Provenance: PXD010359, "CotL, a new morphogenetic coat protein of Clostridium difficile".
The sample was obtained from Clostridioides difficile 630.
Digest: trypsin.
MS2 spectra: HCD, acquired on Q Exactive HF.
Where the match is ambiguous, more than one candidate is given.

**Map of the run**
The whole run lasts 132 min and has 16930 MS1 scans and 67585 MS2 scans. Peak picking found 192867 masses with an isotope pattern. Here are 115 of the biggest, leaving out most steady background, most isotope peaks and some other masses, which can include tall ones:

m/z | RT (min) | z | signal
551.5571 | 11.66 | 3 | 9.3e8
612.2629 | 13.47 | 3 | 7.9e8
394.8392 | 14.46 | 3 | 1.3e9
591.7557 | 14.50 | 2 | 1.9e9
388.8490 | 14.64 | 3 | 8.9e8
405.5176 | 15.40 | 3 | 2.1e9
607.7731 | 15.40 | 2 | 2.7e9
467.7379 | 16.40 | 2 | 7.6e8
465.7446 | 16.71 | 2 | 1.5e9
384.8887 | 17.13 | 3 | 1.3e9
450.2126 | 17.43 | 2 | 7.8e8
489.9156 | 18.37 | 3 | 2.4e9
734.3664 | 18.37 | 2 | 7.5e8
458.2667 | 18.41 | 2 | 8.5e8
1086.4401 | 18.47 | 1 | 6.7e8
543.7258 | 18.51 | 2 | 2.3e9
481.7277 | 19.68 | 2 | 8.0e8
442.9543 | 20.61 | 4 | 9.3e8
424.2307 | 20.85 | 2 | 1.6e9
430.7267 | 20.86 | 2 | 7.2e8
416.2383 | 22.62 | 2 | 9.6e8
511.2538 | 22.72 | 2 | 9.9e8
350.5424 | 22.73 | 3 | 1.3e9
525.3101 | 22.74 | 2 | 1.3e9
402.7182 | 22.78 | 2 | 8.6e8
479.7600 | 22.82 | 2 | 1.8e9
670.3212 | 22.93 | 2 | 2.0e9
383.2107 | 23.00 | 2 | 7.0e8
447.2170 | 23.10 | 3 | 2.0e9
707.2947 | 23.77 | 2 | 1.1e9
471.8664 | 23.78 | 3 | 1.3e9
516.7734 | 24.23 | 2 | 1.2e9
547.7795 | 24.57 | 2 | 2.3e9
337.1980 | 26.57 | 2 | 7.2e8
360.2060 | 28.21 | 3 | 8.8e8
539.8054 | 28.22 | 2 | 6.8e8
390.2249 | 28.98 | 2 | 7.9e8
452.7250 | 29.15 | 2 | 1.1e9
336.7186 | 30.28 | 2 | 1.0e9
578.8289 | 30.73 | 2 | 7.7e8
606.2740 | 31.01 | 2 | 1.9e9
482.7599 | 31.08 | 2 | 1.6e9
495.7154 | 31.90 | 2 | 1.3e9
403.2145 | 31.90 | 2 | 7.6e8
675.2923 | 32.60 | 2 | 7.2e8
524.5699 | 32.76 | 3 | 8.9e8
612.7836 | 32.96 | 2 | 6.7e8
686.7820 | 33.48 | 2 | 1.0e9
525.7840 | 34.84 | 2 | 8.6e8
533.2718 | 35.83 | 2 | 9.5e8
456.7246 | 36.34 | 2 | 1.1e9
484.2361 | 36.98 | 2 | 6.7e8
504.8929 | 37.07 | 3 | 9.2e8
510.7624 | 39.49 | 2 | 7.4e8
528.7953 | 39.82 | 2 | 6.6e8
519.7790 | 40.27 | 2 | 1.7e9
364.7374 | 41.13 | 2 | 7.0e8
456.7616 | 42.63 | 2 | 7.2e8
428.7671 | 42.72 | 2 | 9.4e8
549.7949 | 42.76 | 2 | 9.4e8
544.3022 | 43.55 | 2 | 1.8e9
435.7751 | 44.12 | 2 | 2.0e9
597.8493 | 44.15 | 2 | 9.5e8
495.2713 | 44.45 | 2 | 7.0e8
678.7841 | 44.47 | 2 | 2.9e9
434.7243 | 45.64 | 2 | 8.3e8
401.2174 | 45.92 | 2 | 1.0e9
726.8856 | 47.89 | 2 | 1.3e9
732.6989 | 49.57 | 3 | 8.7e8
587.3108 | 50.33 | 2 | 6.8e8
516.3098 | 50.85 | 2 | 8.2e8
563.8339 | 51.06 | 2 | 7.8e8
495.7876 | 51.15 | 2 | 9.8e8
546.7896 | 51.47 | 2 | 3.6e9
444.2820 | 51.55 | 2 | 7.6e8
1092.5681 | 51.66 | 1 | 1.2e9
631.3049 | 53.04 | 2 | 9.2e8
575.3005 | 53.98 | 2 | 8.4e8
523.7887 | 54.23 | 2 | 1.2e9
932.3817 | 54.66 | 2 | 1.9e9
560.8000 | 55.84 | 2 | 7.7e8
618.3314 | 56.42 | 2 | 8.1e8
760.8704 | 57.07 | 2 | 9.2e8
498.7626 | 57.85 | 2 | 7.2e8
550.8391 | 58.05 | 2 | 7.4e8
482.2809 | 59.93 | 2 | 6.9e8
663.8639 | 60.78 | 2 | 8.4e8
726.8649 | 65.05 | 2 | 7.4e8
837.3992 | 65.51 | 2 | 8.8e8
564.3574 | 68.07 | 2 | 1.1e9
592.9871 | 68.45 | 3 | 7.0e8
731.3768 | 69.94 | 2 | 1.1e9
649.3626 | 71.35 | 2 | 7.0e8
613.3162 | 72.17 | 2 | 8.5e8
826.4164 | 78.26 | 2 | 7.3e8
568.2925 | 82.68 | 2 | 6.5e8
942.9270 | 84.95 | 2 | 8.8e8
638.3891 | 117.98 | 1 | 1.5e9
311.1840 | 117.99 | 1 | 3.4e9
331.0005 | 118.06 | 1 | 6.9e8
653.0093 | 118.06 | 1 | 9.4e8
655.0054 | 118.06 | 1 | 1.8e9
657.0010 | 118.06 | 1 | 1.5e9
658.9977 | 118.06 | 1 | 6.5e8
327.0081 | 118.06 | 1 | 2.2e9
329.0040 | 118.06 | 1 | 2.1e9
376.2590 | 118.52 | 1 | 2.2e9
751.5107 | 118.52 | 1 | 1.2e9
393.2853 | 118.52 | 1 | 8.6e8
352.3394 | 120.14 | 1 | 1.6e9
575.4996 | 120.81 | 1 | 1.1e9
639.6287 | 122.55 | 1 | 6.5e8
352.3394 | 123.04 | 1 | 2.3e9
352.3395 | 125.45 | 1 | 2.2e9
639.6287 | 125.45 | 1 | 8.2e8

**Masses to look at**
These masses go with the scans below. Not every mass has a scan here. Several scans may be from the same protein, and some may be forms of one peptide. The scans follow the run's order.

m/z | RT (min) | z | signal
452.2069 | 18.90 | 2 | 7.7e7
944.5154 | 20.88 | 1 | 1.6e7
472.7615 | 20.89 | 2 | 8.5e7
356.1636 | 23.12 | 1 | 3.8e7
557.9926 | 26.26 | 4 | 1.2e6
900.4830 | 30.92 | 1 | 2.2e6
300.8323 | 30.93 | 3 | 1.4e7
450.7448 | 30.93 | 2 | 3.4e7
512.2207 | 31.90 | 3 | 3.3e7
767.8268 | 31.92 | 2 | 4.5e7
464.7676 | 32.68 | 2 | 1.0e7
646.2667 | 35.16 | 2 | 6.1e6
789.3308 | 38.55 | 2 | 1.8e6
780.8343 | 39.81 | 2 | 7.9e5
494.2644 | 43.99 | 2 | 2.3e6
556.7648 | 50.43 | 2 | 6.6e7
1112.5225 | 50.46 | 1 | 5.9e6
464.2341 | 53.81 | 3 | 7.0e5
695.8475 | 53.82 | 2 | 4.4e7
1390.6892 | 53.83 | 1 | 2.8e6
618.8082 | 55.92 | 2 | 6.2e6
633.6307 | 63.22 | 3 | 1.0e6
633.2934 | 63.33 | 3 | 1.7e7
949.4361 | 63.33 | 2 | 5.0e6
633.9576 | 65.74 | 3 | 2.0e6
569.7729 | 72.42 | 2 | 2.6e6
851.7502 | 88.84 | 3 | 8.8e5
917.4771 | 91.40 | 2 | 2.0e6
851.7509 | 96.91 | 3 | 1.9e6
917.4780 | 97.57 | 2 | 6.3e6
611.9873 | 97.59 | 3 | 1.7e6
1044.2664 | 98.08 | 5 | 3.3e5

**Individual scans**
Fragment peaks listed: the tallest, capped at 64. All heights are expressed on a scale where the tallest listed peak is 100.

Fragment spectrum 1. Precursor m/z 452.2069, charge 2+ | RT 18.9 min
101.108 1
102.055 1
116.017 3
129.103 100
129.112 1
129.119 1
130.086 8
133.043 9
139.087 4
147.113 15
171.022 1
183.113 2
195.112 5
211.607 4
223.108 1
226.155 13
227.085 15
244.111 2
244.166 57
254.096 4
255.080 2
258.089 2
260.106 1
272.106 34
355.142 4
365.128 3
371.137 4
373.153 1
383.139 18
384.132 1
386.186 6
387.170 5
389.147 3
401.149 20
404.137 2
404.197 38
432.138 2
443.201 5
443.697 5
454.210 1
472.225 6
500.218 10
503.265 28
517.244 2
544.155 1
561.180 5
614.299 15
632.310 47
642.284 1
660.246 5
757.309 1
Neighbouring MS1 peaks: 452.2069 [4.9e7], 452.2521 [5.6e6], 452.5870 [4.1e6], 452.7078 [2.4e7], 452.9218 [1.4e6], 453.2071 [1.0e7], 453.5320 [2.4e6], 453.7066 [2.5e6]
Peak labels:
y1	147.113
y2	244.166
y3	404.197
y4	503.265
y5	632.310
b2	272.106
b3	401.149
b4	500.218
b5	660.246
y1-H2O	129.103
y1-NH3	130.086
y2-H2O	226.155
y3-H2O	386.186
y3-NH3	387.170
y5-H2O	614.299
b2-H2O	254.096
b2-NH3	255.080
b3-H2O	383.139
a1	116.017
a2	244.111
a3	373.153
a4	472.225
precursor-H2O++	443.201
precursor-NH3++	443.697
C(+57.02)P internal	258.089
VC(+57.02) internal	260.106
EVC(+57.02)-H2O internal	371.137
EVC(+57.02) internal	389.147
KEVC(+57.02) internal	517.244
K immonium	101.108
E immonium	102.055
C(cam) immonium	133.043
Peptide: C(+39.99)KEVC(+57.02)PK
Confidence: 75%
Next best: n/a

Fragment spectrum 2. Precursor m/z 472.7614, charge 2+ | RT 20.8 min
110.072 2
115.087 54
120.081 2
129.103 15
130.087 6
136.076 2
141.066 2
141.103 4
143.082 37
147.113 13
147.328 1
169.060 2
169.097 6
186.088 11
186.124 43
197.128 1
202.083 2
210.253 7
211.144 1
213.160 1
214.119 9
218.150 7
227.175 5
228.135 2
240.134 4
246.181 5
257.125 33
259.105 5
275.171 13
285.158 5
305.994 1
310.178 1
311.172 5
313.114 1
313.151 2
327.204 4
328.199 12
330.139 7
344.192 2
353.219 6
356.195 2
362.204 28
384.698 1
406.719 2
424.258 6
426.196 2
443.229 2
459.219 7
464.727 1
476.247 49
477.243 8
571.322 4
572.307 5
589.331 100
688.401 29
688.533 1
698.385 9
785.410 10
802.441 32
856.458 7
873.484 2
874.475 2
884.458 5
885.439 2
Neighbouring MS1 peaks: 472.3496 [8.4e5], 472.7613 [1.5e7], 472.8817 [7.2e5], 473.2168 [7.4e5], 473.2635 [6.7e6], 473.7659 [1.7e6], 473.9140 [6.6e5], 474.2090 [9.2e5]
Peak labels:
y1	147.113
y2	218.150
y3	275.171
y4	362.204
y5	476.247
y6	589.331
y7	688.401
y8	802.441
y9	873.484
b2	143.082
b3	257.125
b4	356.195
y1-H2O	129.103
y1-NH3	130.087
y4-H2O	344.192
y5-NH3	459.219
y6-H2O	571.322
y6-NH3	572.307
y8-NH3	785.410
y9-NH3	856.458
a2	115.087
a4	328.199
AN internal	186.088
NV-CO internal	186.124
NS internal	202.083
VL internal	213.160
NV internal	214.119
LN internal	228.135
NSG internal	259.105
ANV internal	285.158
NVL internal	327.204
NSGA internal	330.139
Peptide: AANVLNSGAK
Confidence: 99%
Next best: n/a

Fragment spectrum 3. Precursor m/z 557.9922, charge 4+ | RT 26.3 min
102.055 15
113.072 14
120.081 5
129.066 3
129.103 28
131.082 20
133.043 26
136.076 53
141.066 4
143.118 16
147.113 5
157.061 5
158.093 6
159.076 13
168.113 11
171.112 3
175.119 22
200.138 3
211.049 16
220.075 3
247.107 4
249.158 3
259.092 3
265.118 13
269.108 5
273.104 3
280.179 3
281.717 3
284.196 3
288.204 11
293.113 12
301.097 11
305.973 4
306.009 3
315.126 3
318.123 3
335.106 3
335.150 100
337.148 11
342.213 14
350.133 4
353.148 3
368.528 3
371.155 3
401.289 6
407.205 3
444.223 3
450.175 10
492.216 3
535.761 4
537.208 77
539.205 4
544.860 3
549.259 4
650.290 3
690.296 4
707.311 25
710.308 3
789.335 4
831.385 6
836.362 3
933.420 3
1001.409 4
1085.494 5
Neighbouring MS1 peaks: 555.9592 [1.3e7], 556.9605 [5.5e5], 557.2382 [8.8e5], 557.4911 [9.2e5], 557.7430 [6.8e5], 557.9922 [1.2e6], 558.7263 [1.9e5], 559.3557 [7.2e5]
Peak labels:
y1	175.119
y2	335.150
y3	450.175
y4	537.208
y4++	269.108
y5	650.290
y6	707.311
y7	836.362
y11++	710.308
b2	159.076
y1-NH3	158.093
y2-NH3	318.123
y6-NH3	690.296
b2-H2O	141.066
b3-H2O	301.097
a2	131.082
GI-CO internal	143.118
GI internal	171.112
AK internal	200.138
YE-CO internal	265.118
YE internal	293.113
YEG internal	350.133
E immonium	102.055
C(cam) immonium	133.043
Y immonium	136.076
Peptide: GTC(+57.02)SSAKDKYEYEGISDC(+57.02)R with an M+3 precursor
Confidence: 99%
Next best: n/a

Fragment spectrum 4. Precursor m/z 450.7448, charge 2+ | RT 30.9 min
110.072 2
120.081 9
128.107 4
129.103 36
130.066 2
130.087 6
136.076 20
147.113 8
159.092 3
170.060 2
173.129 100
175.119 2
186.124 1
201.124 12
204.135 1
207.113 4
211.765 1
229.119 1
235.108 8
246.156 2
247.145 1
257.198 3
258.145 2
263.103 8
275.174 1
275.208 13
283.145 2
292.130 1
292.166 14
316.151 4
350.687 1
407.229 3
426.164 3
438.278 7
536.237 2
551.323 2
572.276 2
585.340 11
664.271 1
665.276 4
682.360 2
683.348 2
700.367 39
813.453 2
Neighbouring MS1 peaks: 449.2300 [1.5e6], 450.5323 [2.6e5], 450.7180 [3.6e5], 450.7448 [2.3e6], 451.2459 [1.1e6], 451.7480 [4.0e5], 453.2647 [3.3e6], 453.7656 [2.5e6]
Peak labels:
y1	147.113
y2	275.208
y4	585.340
y5	700.367
y5++	350.687
y6	813.453
y6++	407.229
b2	201.124
b3	316.151
y1-H2O	129.103
y1-NH3	130.087
y2-H2O	257.198
y5-H2O	682.360
a2	173.129
LD internal	229.119
DF-CO internal	235.108
DF internal	263.103
YK internal	292.166
DFY internal	426.164
F immonium	120.081
Y immonium	136.076
Peptide: SLDFYKK
Confidence: 99%
Next best: n/a

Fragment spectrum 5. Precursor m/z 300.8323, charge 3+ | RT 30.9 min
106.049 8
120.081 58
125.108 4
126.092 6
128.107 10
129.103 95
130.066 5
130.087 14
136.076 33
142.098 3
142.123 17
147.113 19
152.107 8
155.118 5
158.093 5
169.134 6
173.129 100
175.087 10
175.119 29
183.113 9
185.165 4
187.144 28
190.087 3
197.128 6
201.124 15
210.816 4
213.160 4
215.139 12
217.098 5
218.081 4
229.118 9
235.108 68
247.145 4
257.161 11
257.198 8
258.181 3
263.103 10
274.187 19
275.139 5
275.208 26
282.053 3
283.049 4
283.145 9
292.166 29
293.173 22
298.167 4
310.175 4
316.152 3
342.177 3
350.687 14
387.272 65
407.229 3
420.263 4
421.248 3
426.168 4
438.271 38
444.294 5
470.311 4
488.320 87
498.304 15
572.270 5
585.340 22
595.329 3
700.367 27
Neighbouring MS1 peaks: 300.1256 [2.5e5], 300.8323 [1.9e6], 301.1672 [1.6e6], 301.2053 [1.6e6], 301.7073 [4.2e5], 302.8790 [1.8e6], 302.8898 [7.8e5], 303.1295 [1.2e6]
The same neutral mass as scan 4, at another charge and at about the same time. Shared peaks include that scan's b2, b3, y1, y2, y4, y5, y5++ and y6++.
Peak labels:
y1	147.113
y2	275.208
y3	438.271
y4	585.340
y4++	293.173
y5	700.367
y5++	350.687
y6++	407.229
b2	201.124
b3	316.152
y1-H2O	129.103
y1-NH3	130.087
y2-H2O	257.198
y2-NH3	258.181
y3-H2O	420.263
y3-NH3	421.248
y5-NH3++	342.177
b2-H2O	183.113
a2	173.129
DFY internal	426.168
F immonium	120.081
Y immonium	136.076
Peptide: SLDFYKK
Confidence: 99%
Next best: n/a

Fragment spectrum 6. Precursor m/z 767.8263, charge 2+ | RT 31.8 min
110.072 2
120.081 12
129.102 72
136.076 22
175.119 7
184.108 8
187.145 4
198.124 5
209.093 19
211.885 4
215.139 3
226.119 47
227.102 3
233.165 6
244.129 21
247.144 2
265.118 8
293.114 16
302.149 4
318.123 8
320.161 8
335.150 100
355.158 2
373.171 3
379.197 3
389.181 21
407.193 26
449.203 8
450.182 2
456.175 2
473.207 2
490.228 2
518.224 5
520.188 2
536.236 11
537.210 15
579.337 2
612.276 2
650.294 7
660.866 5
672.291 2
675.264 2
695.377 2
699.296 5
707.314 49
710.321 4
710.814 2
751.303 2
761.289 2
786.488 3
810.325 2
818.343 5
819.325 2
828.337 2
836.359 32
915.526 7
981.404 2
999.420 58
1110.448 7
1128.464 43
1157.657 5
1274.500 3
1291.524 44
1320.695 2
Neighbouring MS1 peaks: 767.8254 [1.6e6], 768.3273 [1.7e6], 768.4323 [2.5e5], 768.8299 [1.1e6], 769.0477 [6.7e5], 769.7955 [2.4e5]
Peak labels:
y1	175.119
y2	335.150
y3	450.182
y4	537.210
y5	650.294
y6	707.314
y7	836.359
y8	999.420
y9	1128.464
y10	1291.524
y11++	710.321
b2	244.129
b3	407.193
b4	536.236
b5	699.296
b6	828.337
y2-NH3	318.123
y4-NH3	520.188
y7-H2O	818.343
y7-NH3	819.325
y9-H2O	1110.448
y10-NH3	1274.500
b2-H2O	226.119
b2-NH3	227.102
b3-H2O	389.181
b4-H2O	518.224
b6-H2O	810.325
a3	379.197
YE-CO internal	265.118
YE internal	293.114
GISD internal	373.171
YEY internal	456.175
Y immonium	136.076
Peptide: DKYEYEGISDC(+57.02)R
Confidence: 99%
Next best: n/a

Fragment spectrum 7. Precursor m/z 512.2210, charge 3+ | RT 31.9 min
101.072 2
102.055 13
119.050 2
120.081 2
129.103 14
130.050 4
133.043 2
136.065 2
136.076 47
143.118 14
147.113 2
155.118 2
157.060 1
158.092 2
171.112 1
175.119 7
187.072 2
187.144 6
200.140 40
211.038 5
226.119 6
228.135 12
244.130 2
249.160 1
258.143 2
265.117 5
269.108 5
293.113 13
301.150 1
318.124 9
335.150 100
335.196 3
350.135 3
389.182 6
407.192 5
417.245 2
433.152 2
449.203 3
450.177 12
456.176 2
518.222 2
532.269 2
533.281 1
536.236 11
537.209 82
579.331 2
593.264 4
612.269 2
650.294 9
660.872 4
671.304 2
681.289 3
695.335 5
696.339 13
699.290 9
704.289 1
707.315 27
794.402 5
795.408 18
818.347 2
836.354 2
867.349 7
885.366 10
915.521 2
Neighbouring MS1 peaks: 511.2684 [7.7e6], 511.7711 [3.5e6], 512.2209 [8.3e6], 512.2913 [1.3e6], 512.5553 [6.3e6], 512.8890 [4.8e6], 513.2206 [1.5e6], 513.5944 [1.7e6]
The same neutral mass as scan 6, in a different charge state and at about the same time. Recurring here: that scan's b4, y1, y2, y3, y4, y5, y6 and y7.
Peak labels:
y1	175.119
y2	335.150
y3	450.177
y4	537.209
y4++	269.108
y5	650.294
y6	707.315
y7	836.354
b2	244.130
b3	407.192
b4	536.236
b7	885.366
y1-NH3	158.092
y2-NH3	318.124
y3-NH3	433.152
y7-H2O	818.347
b2-H2O	226.119
b3-H2O	389.182
b4-H2O	518.222
b5-H2O	681.289
b7-H2O	867.349
GI-CO internal	143.118
GI internal	171.112
EG internal	187.072
GIS internal	258.143
YE-CO internal	265.117
YE internal	293.113
YEG internal	350.135
YEY internal	456.176
E immonium	102.055
C(cam) immonium	133.043
Y immonium	136.076
Peptide: DKYEYEGISDC(+57.02)R
Confidence: 99%
Next best: n/a

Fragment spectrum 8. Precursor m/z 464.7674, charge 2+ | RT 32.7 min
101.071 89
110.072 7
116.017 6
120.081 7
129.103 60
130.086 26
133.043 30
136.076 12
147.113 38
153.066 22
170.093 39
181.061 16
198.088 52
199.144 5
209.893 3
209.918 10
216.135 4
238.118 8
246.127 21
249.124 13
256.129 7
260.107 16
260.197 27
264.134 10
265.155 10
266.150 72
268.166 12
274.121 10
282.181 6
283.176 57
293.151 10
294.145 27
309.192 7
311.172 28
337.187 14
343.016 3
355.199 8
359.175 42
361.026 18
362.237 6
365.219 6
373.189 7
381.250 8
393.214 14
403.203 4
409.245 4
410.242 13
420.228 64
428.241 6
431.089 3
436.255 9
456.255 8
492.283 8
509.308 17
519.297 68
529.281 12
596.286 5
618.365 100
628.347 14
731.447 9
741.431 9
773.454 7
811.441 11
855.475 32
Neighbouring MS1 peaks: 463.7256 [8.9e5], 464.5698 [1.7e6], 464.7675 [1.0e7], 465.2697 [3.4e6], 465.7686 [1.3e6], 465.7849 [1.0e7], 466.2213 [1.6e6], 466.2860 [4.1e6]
Peak labels:
y1	147.113
y3	420.228
y4	519.297
b4	410.242
b5	509.308
y1-H2O	129.103
y1-NH3	130.086
y3-NH3	403.203
b3-H2O	264.134
b4-NH3	393.214
b5-NH3	492.283
precursor-NH3++	456.255
VIC(+57.02) internal	373.189
Q immonium	101.071
C(cam) immonium	133.043
Peptide: (-17.03)-QVAKVIC(+57.02)K
Confidence: 45%
Next best: (-17.03)-QVAKVC(+57.02)IK [5%]
These differ by one swap of neighbours.

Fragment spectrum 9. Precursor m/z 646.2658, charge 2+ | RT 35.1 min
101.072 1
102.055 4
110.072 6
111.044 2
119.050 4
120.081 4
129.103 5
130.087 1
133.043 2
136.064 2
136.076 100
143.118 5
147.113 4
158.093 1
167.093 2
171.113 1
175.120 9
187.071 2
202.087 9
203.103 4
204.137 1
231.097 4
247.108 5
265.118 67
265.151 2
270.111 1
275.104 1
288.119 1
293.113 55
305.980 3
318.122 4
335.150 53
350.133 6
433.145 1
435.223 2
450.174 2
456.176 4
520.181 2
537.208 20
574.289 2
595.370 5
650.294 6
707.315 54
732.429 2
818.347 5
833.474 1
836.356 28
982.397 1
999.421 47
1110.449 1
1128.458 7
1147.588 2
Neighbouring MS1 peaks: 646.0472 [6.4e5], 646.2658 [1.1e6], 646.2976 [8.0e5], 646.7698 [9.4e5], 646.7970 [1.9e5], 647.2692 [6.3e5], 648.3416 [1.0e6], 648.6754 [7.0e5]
Relative to scan 6, the neutral mass is about 243.12 Da lighter. The peaks in common include scan 6's y2, y3, y4, y5, y6, y7, y8 and y9. Shifted by that mass: scan 6's b4 to 293.113 (b2 here), b5 to 456.176 (b3 here).
Peak labels:
y1	175.120
y2	335.150
y3	450.174
y4	537.208
y5	650.294
y6	707.315
y7	836.356
y8	999.421
y9	1128.458
b2	293.113
b3	456.176
y1-NH3	158.093
y2-NH3	318.122
y4-NH3	520.181
y7-H2O	818.347
y8-NH3	982.397
y9-H2O	1110.449
b2-H2O	275.104
a2	265.118
GI-CO internal	143.118
GI internal	171.113
EG internal	187.071
YEG internal	350.133
E immonium	102.055
C(cam) immonium	133.043
Y immonium	136.076
Peptide: YEYEGISDC(+57.02)R
Confidence: 99%
Next best: n/a

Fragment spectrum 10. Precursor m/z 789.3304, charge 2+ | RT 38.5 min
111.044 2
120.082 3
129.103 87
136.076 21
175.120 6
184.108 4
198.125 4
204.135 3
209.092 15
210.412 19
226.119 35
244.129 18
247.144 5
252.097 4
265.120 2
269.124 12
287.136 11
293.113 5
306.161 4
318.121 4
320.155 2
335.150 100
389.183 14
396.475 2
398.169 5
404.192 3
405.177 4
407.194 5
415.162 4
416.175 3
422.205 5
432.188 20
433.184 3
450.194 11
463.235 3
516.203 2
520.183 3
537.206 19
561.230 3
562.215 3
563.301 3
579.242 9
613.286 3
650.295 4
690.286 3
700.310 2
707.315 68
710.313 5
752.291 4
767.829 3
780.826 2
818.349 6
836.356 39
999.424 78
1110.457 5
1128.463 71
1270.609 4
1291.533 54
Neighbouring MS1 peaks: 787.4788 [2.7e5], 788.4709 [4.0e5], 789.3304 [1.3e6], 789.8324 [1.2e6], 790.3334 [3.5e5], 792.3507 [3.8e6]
Compared with scan 7, the neutral mass is about 43.01 Da heavier. Shared peaks include scan 7's y1, y2, y4, y5, y6 and y7. Moved by the same mass: scan 7's b2 to 287.136, b3 to 450.194, b4 to 579.242.
Peak labels:
y1	175.120
y2	335.150
y4	537.206
y5	650.295
y6	707.315
y7	836.356
y8	999.424
y10	1291.533
y11++	710.313
b2	287.136
b3	450.194
b4	579.242
y2-NH3	318.121
y4-NH3	520.183
y6-NH3	690.286
y7-H2O	818.349
b2-H2O	269.124
b3-H2O	432.188
b4-H2O	561.230
b4-NH3	562.215
a3	422.205
precursor-NH3++	780.826
YE-CO internal	265.120
YE internal	293.113
Y immonium	136.076
Peptide: (+43.01)-DKYEYEGISDC(+57.02)R
Confidence: 85%
Next best: n/a

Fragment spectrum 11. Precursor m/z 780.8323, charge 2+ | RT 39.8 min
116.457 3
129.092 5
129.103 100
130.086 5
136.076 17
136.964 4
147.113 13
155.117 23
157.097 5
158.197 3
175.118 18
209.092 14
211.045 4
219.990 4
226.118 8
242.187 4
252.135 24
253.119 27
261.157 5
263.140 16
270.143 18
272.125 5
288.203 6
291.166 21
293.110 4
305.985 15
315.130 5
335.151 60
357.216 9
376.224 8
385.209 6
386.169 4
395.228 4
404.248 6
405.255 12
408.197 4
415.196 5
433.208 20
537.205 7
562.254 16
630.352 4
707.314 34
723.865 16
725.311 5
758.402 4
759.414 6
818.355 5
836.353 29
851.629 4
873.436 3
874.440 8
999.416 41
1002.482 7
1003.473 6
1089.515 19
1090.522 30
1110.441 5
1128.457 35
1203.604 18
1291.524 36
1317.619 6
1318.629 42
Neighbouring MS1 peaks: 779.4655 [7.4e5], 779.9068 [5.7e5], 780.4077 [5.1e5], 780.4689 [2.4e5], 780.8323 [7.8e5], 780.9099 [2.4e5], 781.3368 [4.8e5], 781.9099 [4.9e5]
Relative to scan 7, this peptide measures about 26.01 Da heavier. The peaks in common include scan 7's y1, y2, y4, y6 and y7. Moved by the same mass: that scan's b2 to 270.143, b3 to 433.208, b4 to 562.254.
Peak labels:
y1	175.118
y2	335.151
y4	537.205
y6	707.314
y7	836.353
y8	999.416
y9	1128.457
y10	1291.524
b2	270.143
b3	433.208
b4	562.254
b5	725.311
y9-H2O	1110.441
b2-H2O	252.135
b2-NH3	253.119
b3-H2O	415.196
YE internal	293.110
Y immonium	136.076
Peptide: (+26.02)-DKYEYEGISDC(+57.02)R
Confidence: 85%
Next best: n/a

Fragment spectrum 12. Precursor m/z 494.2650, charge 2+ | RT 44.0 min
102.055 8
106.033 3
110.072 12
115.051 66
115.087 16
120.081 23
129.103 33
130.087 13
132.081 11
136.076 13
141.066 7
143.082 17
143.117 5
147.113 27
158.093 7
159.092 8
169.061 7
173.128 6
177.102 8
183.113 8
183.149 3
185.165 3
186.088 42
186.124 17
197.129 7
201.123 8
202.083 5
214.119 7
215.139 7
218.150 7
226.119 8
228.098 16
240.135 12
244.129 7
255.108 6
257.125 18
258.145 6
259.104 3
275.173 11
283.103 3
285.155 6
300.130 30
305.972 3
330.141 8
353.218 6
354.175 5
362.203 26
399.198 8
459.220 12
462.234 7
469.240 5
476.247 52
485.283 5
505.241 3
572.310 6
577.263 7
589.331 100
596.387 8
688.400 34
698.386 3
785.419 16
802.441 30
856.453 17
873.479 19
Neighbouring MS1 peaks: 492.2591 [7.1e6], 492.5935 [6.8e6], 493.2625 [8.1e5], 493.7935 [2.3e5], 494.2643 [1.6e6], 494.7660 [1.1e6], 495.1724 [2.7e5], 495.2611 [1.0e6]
Against scan 2, the neutral mass is about 43.01 Da heavier. The peaks in common include scan 2's y2, y3, y4, y5, y6, y7, y8 and y9. Shifted by that mass: that scan's b2 to 186.088, b3 to 300.130, b4 to 399.198.
Peak labels:
y1	147.113
y2	218.150
y3	275.173
y4	362.203
y5	476.247
y6	589.331
y7	688.400
y8	802.441
y9	873.479
b1	115.051
b2	186.088
b3	300.130
b4	399.198
y1-H2O	129.103
y1-NH3	130.087
y2-NH3	201.123
y3-NH3	258.145
y5-NH3	459.220
y6-NH3	572.310
y8-NH3	785.419
y9-NH3	856.453
b3-NH3	283.103
a2	158.093
NV-CO internal	186.124
NS internal	202.083
NV internal	214.119
NSG internal	259.104
ANV internal	285.155
NSGA internal	330.141
Peptide: (+43.01)-AANVLNSGAK
Confidence: 85%
Next best: n/a

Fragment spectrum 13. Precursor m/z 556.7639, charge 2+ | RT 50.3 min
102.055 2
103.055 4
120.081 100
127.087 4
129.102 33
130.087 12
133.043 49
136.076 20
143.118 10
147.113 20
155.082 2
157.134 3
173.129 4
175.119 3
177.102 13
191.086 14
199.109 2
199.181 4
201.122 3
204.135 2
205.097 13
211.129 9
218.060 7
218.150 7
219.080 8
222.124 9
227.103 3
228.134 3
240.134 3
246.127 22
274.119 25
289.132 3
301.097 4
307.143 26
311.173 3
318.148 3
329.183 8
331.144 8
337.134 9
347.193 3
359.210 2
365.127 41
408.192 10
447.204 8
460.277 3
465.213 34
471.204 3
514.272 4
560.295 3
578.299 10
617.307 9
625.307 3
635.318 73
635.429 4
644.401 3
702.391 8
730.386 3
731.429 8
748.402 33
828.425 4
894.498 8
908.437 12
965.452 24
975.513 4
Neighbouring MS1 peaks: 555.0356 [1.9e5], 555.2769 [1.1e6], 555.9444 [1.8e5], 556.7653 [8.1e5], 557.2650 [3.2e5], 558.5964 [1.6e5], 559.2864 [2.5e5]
Peak labels:
y1	147.113
y2	307.143
y3	408.192
y4	465.213
y5	578.299
y6	635.318
y7	748.402
y8	908.437
y9	965.452
b2	205.097
b3	365.127
y1-H2O	129.102
y1-NH3	130.087
y2-H2O	289.132
y4-H2O	447.204
y6-H2O	617.307
y7-H2O	730.386
a2	177.102
a3	337.134
GC(+57.02) internal	218.060
GLG internal	228.134
GLGT internal	329.183
GC(+57.02)L internal	331.144
F immonium	120.081
C(cam) immonium	133.043
Peptide: FGC(+57.02)LGLGTC(+57.02)K
Confidence: 99%
Next best: n/a

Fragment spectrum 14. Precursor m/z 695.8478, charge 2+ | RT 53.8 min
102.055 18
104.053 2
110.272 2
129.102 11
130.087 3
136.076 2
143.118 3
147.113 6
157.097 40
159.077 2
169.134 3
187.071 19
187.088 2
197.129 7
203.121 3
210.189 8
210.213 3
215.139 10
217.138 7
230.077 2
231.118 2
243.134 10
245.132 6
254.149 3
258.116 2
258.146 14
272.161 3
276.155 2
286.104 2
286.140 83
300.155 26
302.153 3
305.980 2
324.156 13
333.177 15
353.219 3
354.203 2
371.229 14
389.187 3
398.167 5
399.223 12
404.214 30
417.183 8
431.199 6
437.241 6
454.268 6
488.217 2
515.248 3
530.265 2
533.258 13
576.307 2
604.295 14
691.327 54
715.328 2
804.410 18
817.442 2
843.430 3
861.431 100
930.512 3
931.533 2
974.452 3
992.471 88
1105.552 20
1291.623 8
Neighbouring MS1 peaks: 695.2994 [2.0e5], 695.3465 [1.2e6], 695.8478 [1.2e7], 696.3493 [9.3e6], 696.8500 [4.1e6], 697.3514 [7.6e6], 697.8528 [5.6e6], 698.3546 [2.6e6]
Peak labels:
y1	147.113
y2	276.155
y3	333.177
y4	404.214
y5	533.258
y6	604.295
y7	691.327
y8	804.410
y9	861.431
y10	992.471
y11	1105.552
y13	1291.623
b2	157.097
b3	286.140
b4	399.223
b5	530.265
y1-NH3	130.087
y5-H2O	515.248
y10-H2O	974.452
a2	129.102
a3	258.146
a4	371.229
SA internal	159.077
GE internal	187.071
EI-CO internal	215.139
IM-CO internal	217.138
EI internal	243.134
IM internal	245.132
ISA-H2O internal	254.149
ISA internal	272.161
GEI internal	300.155
IMG internal	302.153
MGIS internal	389.187
GEIM internal	431.199
E immonium	102.055
M immonium	104.053
Peptide: VGEIMGISAEAGEK
Confidence: 99%
Next best: n/a

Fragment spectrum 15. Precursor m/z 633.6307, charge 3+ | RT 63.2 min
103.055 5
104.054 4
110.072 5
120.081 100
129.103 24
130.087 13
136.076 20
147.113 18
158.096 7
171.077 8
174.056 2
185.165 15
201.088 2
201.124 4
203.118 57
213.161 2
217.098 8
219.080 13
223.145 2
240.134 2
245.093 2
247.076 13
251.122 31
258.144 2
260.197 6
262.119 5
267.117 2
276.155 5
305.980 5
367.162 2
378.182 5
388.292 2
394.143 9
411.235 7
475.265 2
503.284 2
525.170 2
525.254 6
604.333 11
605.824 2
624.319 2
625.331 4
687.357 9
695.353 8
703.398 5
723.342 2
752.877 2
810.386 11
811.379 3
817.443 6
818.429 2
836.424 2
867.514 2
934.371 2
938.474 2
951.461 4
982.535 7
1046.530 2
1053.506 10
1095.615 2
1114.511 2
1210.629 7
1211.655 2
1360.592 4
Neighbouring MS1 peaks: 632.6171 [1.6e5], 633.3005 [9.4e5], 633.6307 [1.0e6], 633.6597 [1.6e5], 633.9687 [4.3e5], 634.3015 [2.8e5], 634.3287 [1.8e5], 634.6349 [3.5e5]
Peak labels:
y1	147.113
y2	276.155
y4	503.284
y5	604.333
y6	703.398
y7	817.443
b2	262.119
b7	934.371
y1-H2O	129.103
y1-NH3	130.087
y2-H2O	258.144
b2-NH3	245.093
H immonium	110.072
F immonium	120.081
Peptide: FNFC(+57.02)HNNFNVTNLEK with an M+1 precursor
Confidence: 98%
Next best: n/a

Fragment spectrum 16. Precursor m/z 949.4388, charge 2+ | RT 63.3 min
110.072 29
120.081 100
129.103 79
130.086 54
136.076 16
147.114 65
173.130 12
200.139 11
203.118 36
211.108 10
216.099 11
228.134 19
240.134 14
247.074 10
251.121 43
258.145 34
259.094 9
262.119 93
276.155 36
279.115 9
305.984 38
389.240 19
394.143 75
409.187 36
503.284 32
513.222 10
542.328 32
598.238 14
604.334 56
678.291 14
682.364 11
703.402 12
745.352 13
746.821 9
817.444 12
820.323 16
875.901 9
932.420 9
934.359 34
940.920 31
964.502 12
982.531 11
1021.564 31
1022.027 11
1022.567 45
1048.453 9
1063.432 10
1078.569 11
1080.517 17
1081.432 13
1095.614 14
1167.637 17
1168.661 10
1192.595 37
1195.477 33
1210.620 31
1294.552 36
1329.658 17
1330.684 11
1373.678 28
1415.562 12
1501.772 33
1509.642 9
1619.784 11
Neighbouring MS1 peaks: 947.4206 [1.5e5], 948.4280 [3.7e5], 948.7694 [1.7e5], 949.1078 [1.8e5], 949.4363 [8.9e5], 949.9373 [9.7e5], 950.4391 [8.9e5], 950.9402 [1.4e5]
Peak labels:
y1	147.114
y2	276.155
y3	389.240
y4	503.284
y5	604.334
y6	703.402
y7	817.444
y8	964.502
y9	1078.569
y10	1192.595
y11	1329.658
y12++	745.352
y14++	875.901
b2	262.119
b3	409.187
b6	820.323
b7	934.359
b8	1081.432
b9	1195.477
b9++	598.238
b10	1294.552
b12	1509.642
y1-H2O	129.103
y1-NH3	130.086
y2-H2O	258.145
b8-H2O	1063.432
b12-NH3++	746.821
precursor-NH3++	940.920
NL-CO internal	200.139
TN internal	216.099
NL internal	228.134
HNNF internal	513.222
H immonium	110.072
F immonium	120.081
Peptide: FNFC(+57.02)HNNFNVTNLEK
Confidence: 99%
Next best: n/a

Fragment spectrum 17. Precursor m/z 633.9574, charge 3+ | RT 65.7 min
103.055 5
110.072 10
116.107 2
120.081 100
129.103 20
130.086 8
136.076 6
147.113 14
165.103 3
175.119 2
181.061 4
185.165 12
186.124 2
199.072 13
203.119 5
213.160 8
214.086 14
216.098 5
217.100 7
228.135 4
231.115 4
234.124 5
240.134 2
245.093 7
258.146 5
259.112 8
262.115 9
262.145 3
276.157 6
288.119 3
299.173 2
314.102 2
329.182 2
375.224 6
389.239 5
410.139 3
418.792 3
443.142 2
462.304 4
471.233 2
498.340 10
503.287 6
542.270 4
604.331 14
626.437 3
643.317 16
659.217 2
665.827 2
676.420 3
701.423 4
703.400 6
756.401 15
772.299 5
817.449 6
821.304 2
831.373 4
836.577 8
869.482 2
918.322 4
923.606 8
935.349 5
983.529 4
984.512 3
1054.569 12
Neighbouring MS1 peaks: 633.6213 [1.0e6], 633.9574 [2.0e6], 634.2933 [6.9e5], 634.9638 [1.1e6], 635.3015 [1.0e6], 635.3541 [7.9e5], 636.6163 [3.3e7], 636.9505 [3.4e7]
Peak labels:
y1	147.113
y2	276.157
y3	389.239
y4	503.287
y5	604.331
y6	703.400
y7	817.449
y11++	665.827
b2	262.115
b6	821.304
b7	935.349
y1-H2O	129.103
y1-NH3	130.086
y2-H2O	258.146
b2-NH3	245.093
b7-NH3	918.322
a2	234.124
TN internal	216.098
NL internal	228.135
TNL internal	329.182
H immonium	110.072
F immonium	120.081
Peptide: FNFC(+57.02)HN(+0.98)NFNVTNLEK with an M+1 precursor
Confidence: 75%
Next best: FNFC(+57.02)HNN(+0.98)FNVTNLEK with an M+1 precursor [15%]

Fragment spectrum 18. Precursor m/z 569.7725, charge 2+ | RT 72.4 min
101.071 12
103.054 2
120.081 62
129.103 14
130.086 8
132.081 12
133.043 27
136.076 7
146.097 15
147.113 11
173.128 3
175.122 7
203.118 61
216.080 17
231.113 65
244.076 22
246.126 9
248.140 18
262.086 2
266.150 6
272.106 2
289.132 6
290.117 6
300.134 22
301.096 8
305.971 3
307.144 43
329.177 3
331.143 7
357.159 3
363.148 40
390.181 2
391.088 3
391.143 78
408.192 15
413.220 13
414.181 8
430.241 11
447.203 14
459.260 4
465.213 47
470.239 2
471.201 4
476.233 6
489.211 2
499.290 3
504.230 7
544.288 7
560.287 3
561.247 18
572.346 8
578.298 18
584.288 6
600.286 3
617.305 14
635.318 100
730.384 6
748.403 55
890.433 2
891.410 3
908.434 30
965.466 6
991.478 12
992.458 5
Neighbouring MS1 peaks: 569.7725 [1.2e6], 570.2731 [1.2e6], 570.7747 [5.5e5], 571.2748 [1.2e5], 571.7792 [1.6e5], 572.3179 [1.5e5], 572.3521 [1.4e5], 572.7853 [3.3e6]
Against scan 13, the neutral mass is about 26.02 Da heavier. Shared peaks include that scan's y1, y2, y3, y4, y5, y6, y7 and y8. Moved by the same mass: that scan's b2 to 231.113, b3 to 391.143.
Peak labels:
y1	147.113
y2	307.144
y3	408.192
y4	465.213
y5	578.298
y6	635.318
y7	748.403
y8	908.434
b2	231.113
b3	391.143
b4	504.230
b5	561.247
y1-H2O	129.103
y1-NH3	130.086
y2-H2O	289.132
y2-NH3	290.117
y3-H2O	390.181
y4-H2O	447.203
y5-H2O	560.287
y6-H2O	617.305
y8-NH3	891.410
a1	146.097
a2	203.118
a3	363.148
a4	476.233
TC(+57.02)-H2O internal	244.076
TC(+57.02) internal	262.086
GC(+57.02)L internal	331.143
F immonium	120.081
C(cam) immonium	133.043
Peptide: (+26.02)-FGC(+57.02)LGLGTC(+57.02)K
Confidence: 90%
Next best: n/a

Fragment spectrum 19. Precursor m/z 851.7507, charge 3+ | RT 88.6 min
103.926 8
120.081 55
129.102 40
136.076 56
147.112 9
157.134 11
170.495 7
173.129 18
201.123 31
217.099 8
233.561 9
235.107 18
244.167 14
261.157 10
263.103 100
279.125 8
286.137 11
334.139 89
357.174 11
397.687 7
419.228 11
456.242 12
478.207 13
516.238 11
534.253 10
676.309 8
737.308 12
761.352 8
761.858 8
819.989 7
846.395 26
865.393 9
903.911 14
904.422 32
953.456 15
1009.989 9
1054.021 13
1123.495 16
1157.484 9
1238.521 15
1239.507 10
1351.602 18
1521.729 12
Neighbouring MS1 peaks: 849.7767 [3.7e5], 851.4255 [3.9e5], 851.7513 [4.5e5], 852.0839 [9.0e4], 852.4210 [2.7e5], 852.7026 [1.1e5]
Peak labels:
y1	147.112
y4	478.207
y6	737.308
y7	865.393
y9	1123.495
y10	1238.521
y11	1351.602
y11++	676.309
y13	1521.729
y13++	761.352
y15++	846.395
y16++	903.911
y17++	953.456
y18++	1009.989
b2	263.103
b3	334.139
b5	534.253
y1-H2O	129.102
b5-H2O	516.238
a2	235.107
IS-CO internal	173.129
IS internal	201.123
DGI internal	286.137
DGIA internal	357.174
F immonium	120.081
y13++ M+1	761.858
Peptide: FDAISIVDGIAVIDEEKC(+57.02)VNC(+57.02)GK with an M+1 precursor
Confidence: 99%
Next best: n/a

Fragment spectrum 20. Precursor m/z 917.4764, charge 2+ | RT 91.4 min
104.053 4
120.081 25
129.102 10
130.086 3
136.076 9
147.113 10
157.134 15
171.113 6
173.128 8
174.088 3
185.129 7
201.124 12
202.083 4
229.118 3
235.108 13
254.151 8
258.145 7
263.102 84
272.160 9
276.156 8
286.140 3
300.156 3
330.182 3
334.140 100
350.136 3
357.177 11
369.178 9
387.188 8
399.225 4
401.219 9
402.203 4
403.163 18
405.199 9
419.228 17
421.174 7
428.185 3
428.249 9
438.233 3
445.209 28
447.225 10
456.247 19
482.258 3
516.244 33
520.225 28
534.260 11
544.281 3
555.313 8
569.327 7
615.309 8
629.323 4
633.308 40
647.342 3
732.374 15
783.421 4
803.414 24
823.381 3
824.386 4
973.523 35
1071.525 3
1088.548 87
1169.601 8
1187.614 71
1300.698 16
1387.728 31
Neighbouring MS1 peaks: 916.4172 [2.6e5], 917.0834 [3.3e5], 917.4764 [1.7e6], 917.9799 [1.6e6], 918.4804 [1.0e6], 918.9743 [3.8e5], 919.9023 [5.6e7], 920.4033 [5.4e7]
Peak labels:
y1	147.113
y2	276.156
y3	405.199
y4	520.225
y5	633.308
y6	732.374
y7	803.414
y9	973.523
y10	1088.548
y11	1187.614
y12	1300.698
y13	1387.728
b2	263.102
b3	334.140
b4	447.225
b5	534.260
b6	647.342
y1-H2O	129.102
y1-NH3	130.086
y2-H2O	258.145
y3-H2O	387.188
y10-NH3	1071.525
y11-H2O	1169.601
b5-H2O	516.244
b6-H2O	629.323
a2	235.108
a4	419.228
AI-CO internal	157.134
GI internal	171.113
IS-CO internal	173.128
AI internal	185.129
IS internal	201.124
ID internal	229.118
AIS-H2O internal	254.151
AIS internal	272.160
DGI internal	286.140
DAI internal	300.156
DGIA internal	357.177
AVID internal	399.225
F immonium	120.081
Peptide: FDAISIVDGIAVIDEEK
Confidence: 99%
Next best: n/a

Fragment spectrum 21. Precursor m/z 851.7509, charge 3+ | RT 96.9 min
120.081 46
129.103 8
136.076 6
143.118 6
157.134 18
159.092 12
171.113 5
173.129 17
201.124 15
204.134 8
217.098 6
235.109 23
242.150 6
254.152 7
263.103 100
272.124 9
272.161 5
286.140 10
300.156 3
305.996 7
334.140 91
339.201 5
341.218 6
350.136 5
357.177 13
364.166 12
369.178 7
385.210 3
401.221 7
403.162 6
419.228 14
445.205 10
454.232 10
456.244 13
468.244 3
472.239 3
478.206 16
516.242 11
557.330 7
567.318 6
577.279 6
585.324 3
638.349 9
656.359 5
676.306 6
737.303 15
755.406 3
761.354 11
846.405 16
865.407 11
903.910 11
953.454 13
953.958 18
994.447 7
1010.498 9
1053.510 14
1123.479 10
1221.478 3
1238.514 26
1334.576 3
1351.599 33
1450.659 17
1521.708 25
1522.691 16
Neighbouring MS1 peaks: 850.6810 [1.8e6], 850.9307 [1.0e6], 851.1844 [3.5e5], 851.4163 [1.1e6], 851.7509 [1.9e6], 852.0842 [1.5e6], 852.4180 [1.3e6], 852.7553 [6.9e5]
Peak labels:
y2	204.134
y3	364.166
y4	478.206
y5	577.279
y6	737.303
y7	865.407
y8	994.447
y9	1123.479
y10	1238.514
y11	1351.599
y11++	676.306
y12	1450.659
y13	1521.708
y13++	761.354
y15++	846.405
y16++	903.910
y17++	953.454
y19++	1053.510
b2	263.103
b3	334.140
y1-H2O	129.103
y10-NH3	1221.478
y11-NH3	1334.576
b5-H2O	516.242
a2	235.109
GI-CO internal	143.118
GI internal	171.113
IS-CO internal	173.129
IS internal	201.124
GIA internal	242.150
AIS-H2O internal	254.152
VDG internal	272.124
AIS internal	272.161
DGI internal	286.140
DAI internal	300.156
GIAV internal	341.218
DGIA internal	357.177
IVDG internal	385.210
F immonium	120.081
y17++ M+1	953.958
Peptide: FDAISIVDGIAVIDEEKC(+57.02)VNC(+57.02)GK with an M+1 precursor
Confidence: 99%
Next best: n/a

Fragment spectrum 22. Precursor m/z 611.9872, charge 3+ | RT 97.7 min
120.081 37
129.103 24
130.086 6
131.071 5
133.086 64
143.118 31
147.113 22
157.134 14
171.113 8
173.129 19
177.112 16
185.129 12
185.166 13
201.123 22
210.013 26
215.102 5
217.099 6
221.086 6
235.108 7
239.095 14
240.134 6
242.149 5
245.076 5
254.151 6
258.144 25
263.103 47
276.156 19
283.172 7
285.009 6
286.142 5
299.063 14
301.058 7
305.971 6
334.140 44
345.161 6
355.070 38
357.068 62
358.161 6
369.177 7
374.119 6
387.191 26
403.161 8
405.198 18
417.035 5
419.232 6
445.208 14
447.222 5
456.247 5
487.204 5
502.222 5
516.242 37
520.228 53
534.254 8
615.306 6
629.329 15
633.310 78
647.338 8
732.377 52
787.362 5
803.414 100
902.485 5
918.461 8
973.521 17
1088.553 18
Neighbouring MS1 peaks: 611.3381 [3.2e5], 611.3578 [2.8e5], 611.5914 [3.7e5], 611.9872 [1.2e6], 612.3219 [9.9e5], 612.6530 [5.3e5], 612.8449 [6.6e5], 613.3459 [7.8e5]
The same neutral mass as scan 20, at another charge, but 6 min later. Shared peaks include scan 20's y2, y3, y4, y5, y6, y7, y9 and y10.
Peak labels:
y1	147.113
y2	276.156
y3	405.198
y4	520.228
y5	633.310
y6	732.377
y7	803.414
y9	973.521
y10	1088.553
b2	263.103
b3	334.140
b4	447.222
b5	534.254
b6	647.338
b9	918.461
y1-H2O	129.103
y1-NH3	130.086
y2-H2O	258.144
y3-H2O	387.191
y5-H2O	615.306
b5-H2O	516.242
b6-H2O	629.329
a2	235.108
a4	419.232
GI-CO internal	143.118
AI-CO internal	157.134
GI internal	171.113
IS-CO internal	173.129
AI internal	185.129
IS internal	201.123
VD internal	215.102
GIA internal	242.149
DE internal	245.076
DGI internal	286.142
IDE internal	358.161
DEE internal	374.119
IDEE internal	487.204
F immonium	120.081
Peptide: FDAISIVDGIAVIDEEK
Confidence: 99%
Next best: n/a

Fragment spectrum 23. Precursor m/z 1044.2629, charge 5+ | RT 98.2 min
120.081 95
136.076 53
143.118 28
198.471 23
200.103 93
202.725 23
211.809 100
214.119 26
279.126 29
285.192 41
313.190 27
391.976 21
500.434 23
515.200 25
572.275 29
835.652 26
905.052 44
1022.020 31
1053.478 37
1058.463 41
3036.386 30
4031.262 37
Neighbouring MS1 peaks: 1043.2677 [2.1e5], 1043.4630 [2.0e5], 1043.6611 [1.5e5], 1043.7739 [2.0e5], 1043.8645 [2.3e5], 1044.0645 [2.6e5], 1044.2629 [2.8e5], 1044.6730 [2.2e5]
Peak labels: none
Peptide: no reliable match

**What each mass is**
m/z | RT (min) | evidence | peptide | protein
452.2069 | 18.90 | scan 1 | C(+39.99)KEVC(+57.02)PK (uncertain) | rnfB, if the peptide is right
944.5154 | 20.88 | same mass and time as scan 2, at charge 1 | AANVLNSGAK | rnfB
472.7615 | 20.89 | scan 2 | AANVLNSGAK | rnfB
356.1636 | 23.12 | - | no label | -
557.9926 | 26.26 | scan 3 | GTC(+57.02)SSAKDKYEYEGISDC(+57.02)R with an M+3 precursor | rnfB
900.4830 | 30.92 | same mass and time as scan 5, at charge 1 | SLDFYKK | gloA
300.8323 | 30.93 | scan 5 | SLDFYKK | gloA
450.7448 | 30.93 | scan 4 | SLDFYKK | gloA
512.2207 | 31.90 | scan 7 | DKYEYEGISDC(+57.02)R | rnfB
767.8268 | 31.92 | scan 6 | DKYEYEGISDC(+57.02)R | rnfB
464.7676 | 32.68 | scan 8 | (-17.03)-QVAKVIC(+57.02)K (only a guess) | rnfB, if the peptide is right
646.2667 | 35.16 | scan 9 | YEYEGISDC(+57.02)R | rnfB
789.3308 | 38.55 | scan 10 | (+43.01)-DKYEYEGISDC(+57.02)R | rnfB
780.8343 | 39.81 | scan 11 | (+26.02)-DKYEYEGISDC(+57.02)R | rnfB
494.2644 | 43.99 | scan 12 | (+43.01)-AANVLNSGAK | rnfB
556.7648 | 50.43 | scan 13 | FGC(+57.02)LGLGTC(+57.02)K | rnfB
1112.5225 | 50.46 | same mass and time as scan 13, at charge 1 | FGC(+57.02)LGLGTC(+57.02)K | rnfB
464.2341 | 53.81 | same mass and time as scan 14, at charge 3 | VGEIMGISAEAGEK | rnfB
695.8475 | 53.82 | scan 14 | VGEIMGISAEAGEK | rnfB
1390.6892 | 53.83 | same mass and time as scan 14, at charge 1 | VGEIMGISAEAGEK | rnfB
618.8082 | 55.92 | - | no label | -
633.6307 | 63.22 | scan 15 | FNFC(+57.02)HNNFNVTNLEK with an M+1 precursor | gloA
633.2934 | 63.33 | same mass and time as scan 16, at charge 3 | FNFC(+57.02)HNNFNVTNLEK | gloA
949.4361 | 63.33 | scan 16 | FNFC(+57.02)HNNFNVTNLEK | gloA
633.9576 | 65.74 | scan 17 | FNFC(+57.02)HN(+0.98)NFNVTNLEK with an M+1 precursor (uncertain) | gloA
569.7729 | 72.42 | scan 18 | (+26.02)-FGC(+57.02)LGLGTC(+57.02)K | rnfB
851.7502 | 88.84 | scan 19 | FDAISIVDGIAVIDEEKC(+57.02)VNC(+57.02)GK with an M+1 precursor | rnfB
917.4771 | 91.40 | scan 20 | FDAISIVDGIAVIDEEK | rnfB
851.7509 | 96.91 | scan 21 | FDAISIVDGIAVIDEEKC(+57.02)VNC(+57.02)GK with an M+1 precursor | rnfB
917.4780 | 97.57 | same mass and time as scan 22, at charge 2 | FDAISIVDGIAVIDEEK | rnfB
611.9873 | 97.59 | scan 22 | FDAISIVDGIAVIDEEK | rnfB
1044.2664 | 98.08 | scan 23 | no label | -

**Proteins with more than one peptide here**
- Scans 2, 3, 6, 7, 9, 10, 11, 12, 13, 14, 18, 19, 20, 21 and 22: 8 peptides of Ion-translocating oxidoreductase complex subunit B (rnfB, Q18B01). These scans cover residues 86-99, 108-136, 140-149 and 154-176 of its 325 residues. Scans 1 and 8 may belong here too.
- Scans 4, 5, 15, 16 and 17: 2 peptides of Lactoylglutathione lyase (gloA, Q18AZ1). These scans cover residues 3-24 of its 123 residues.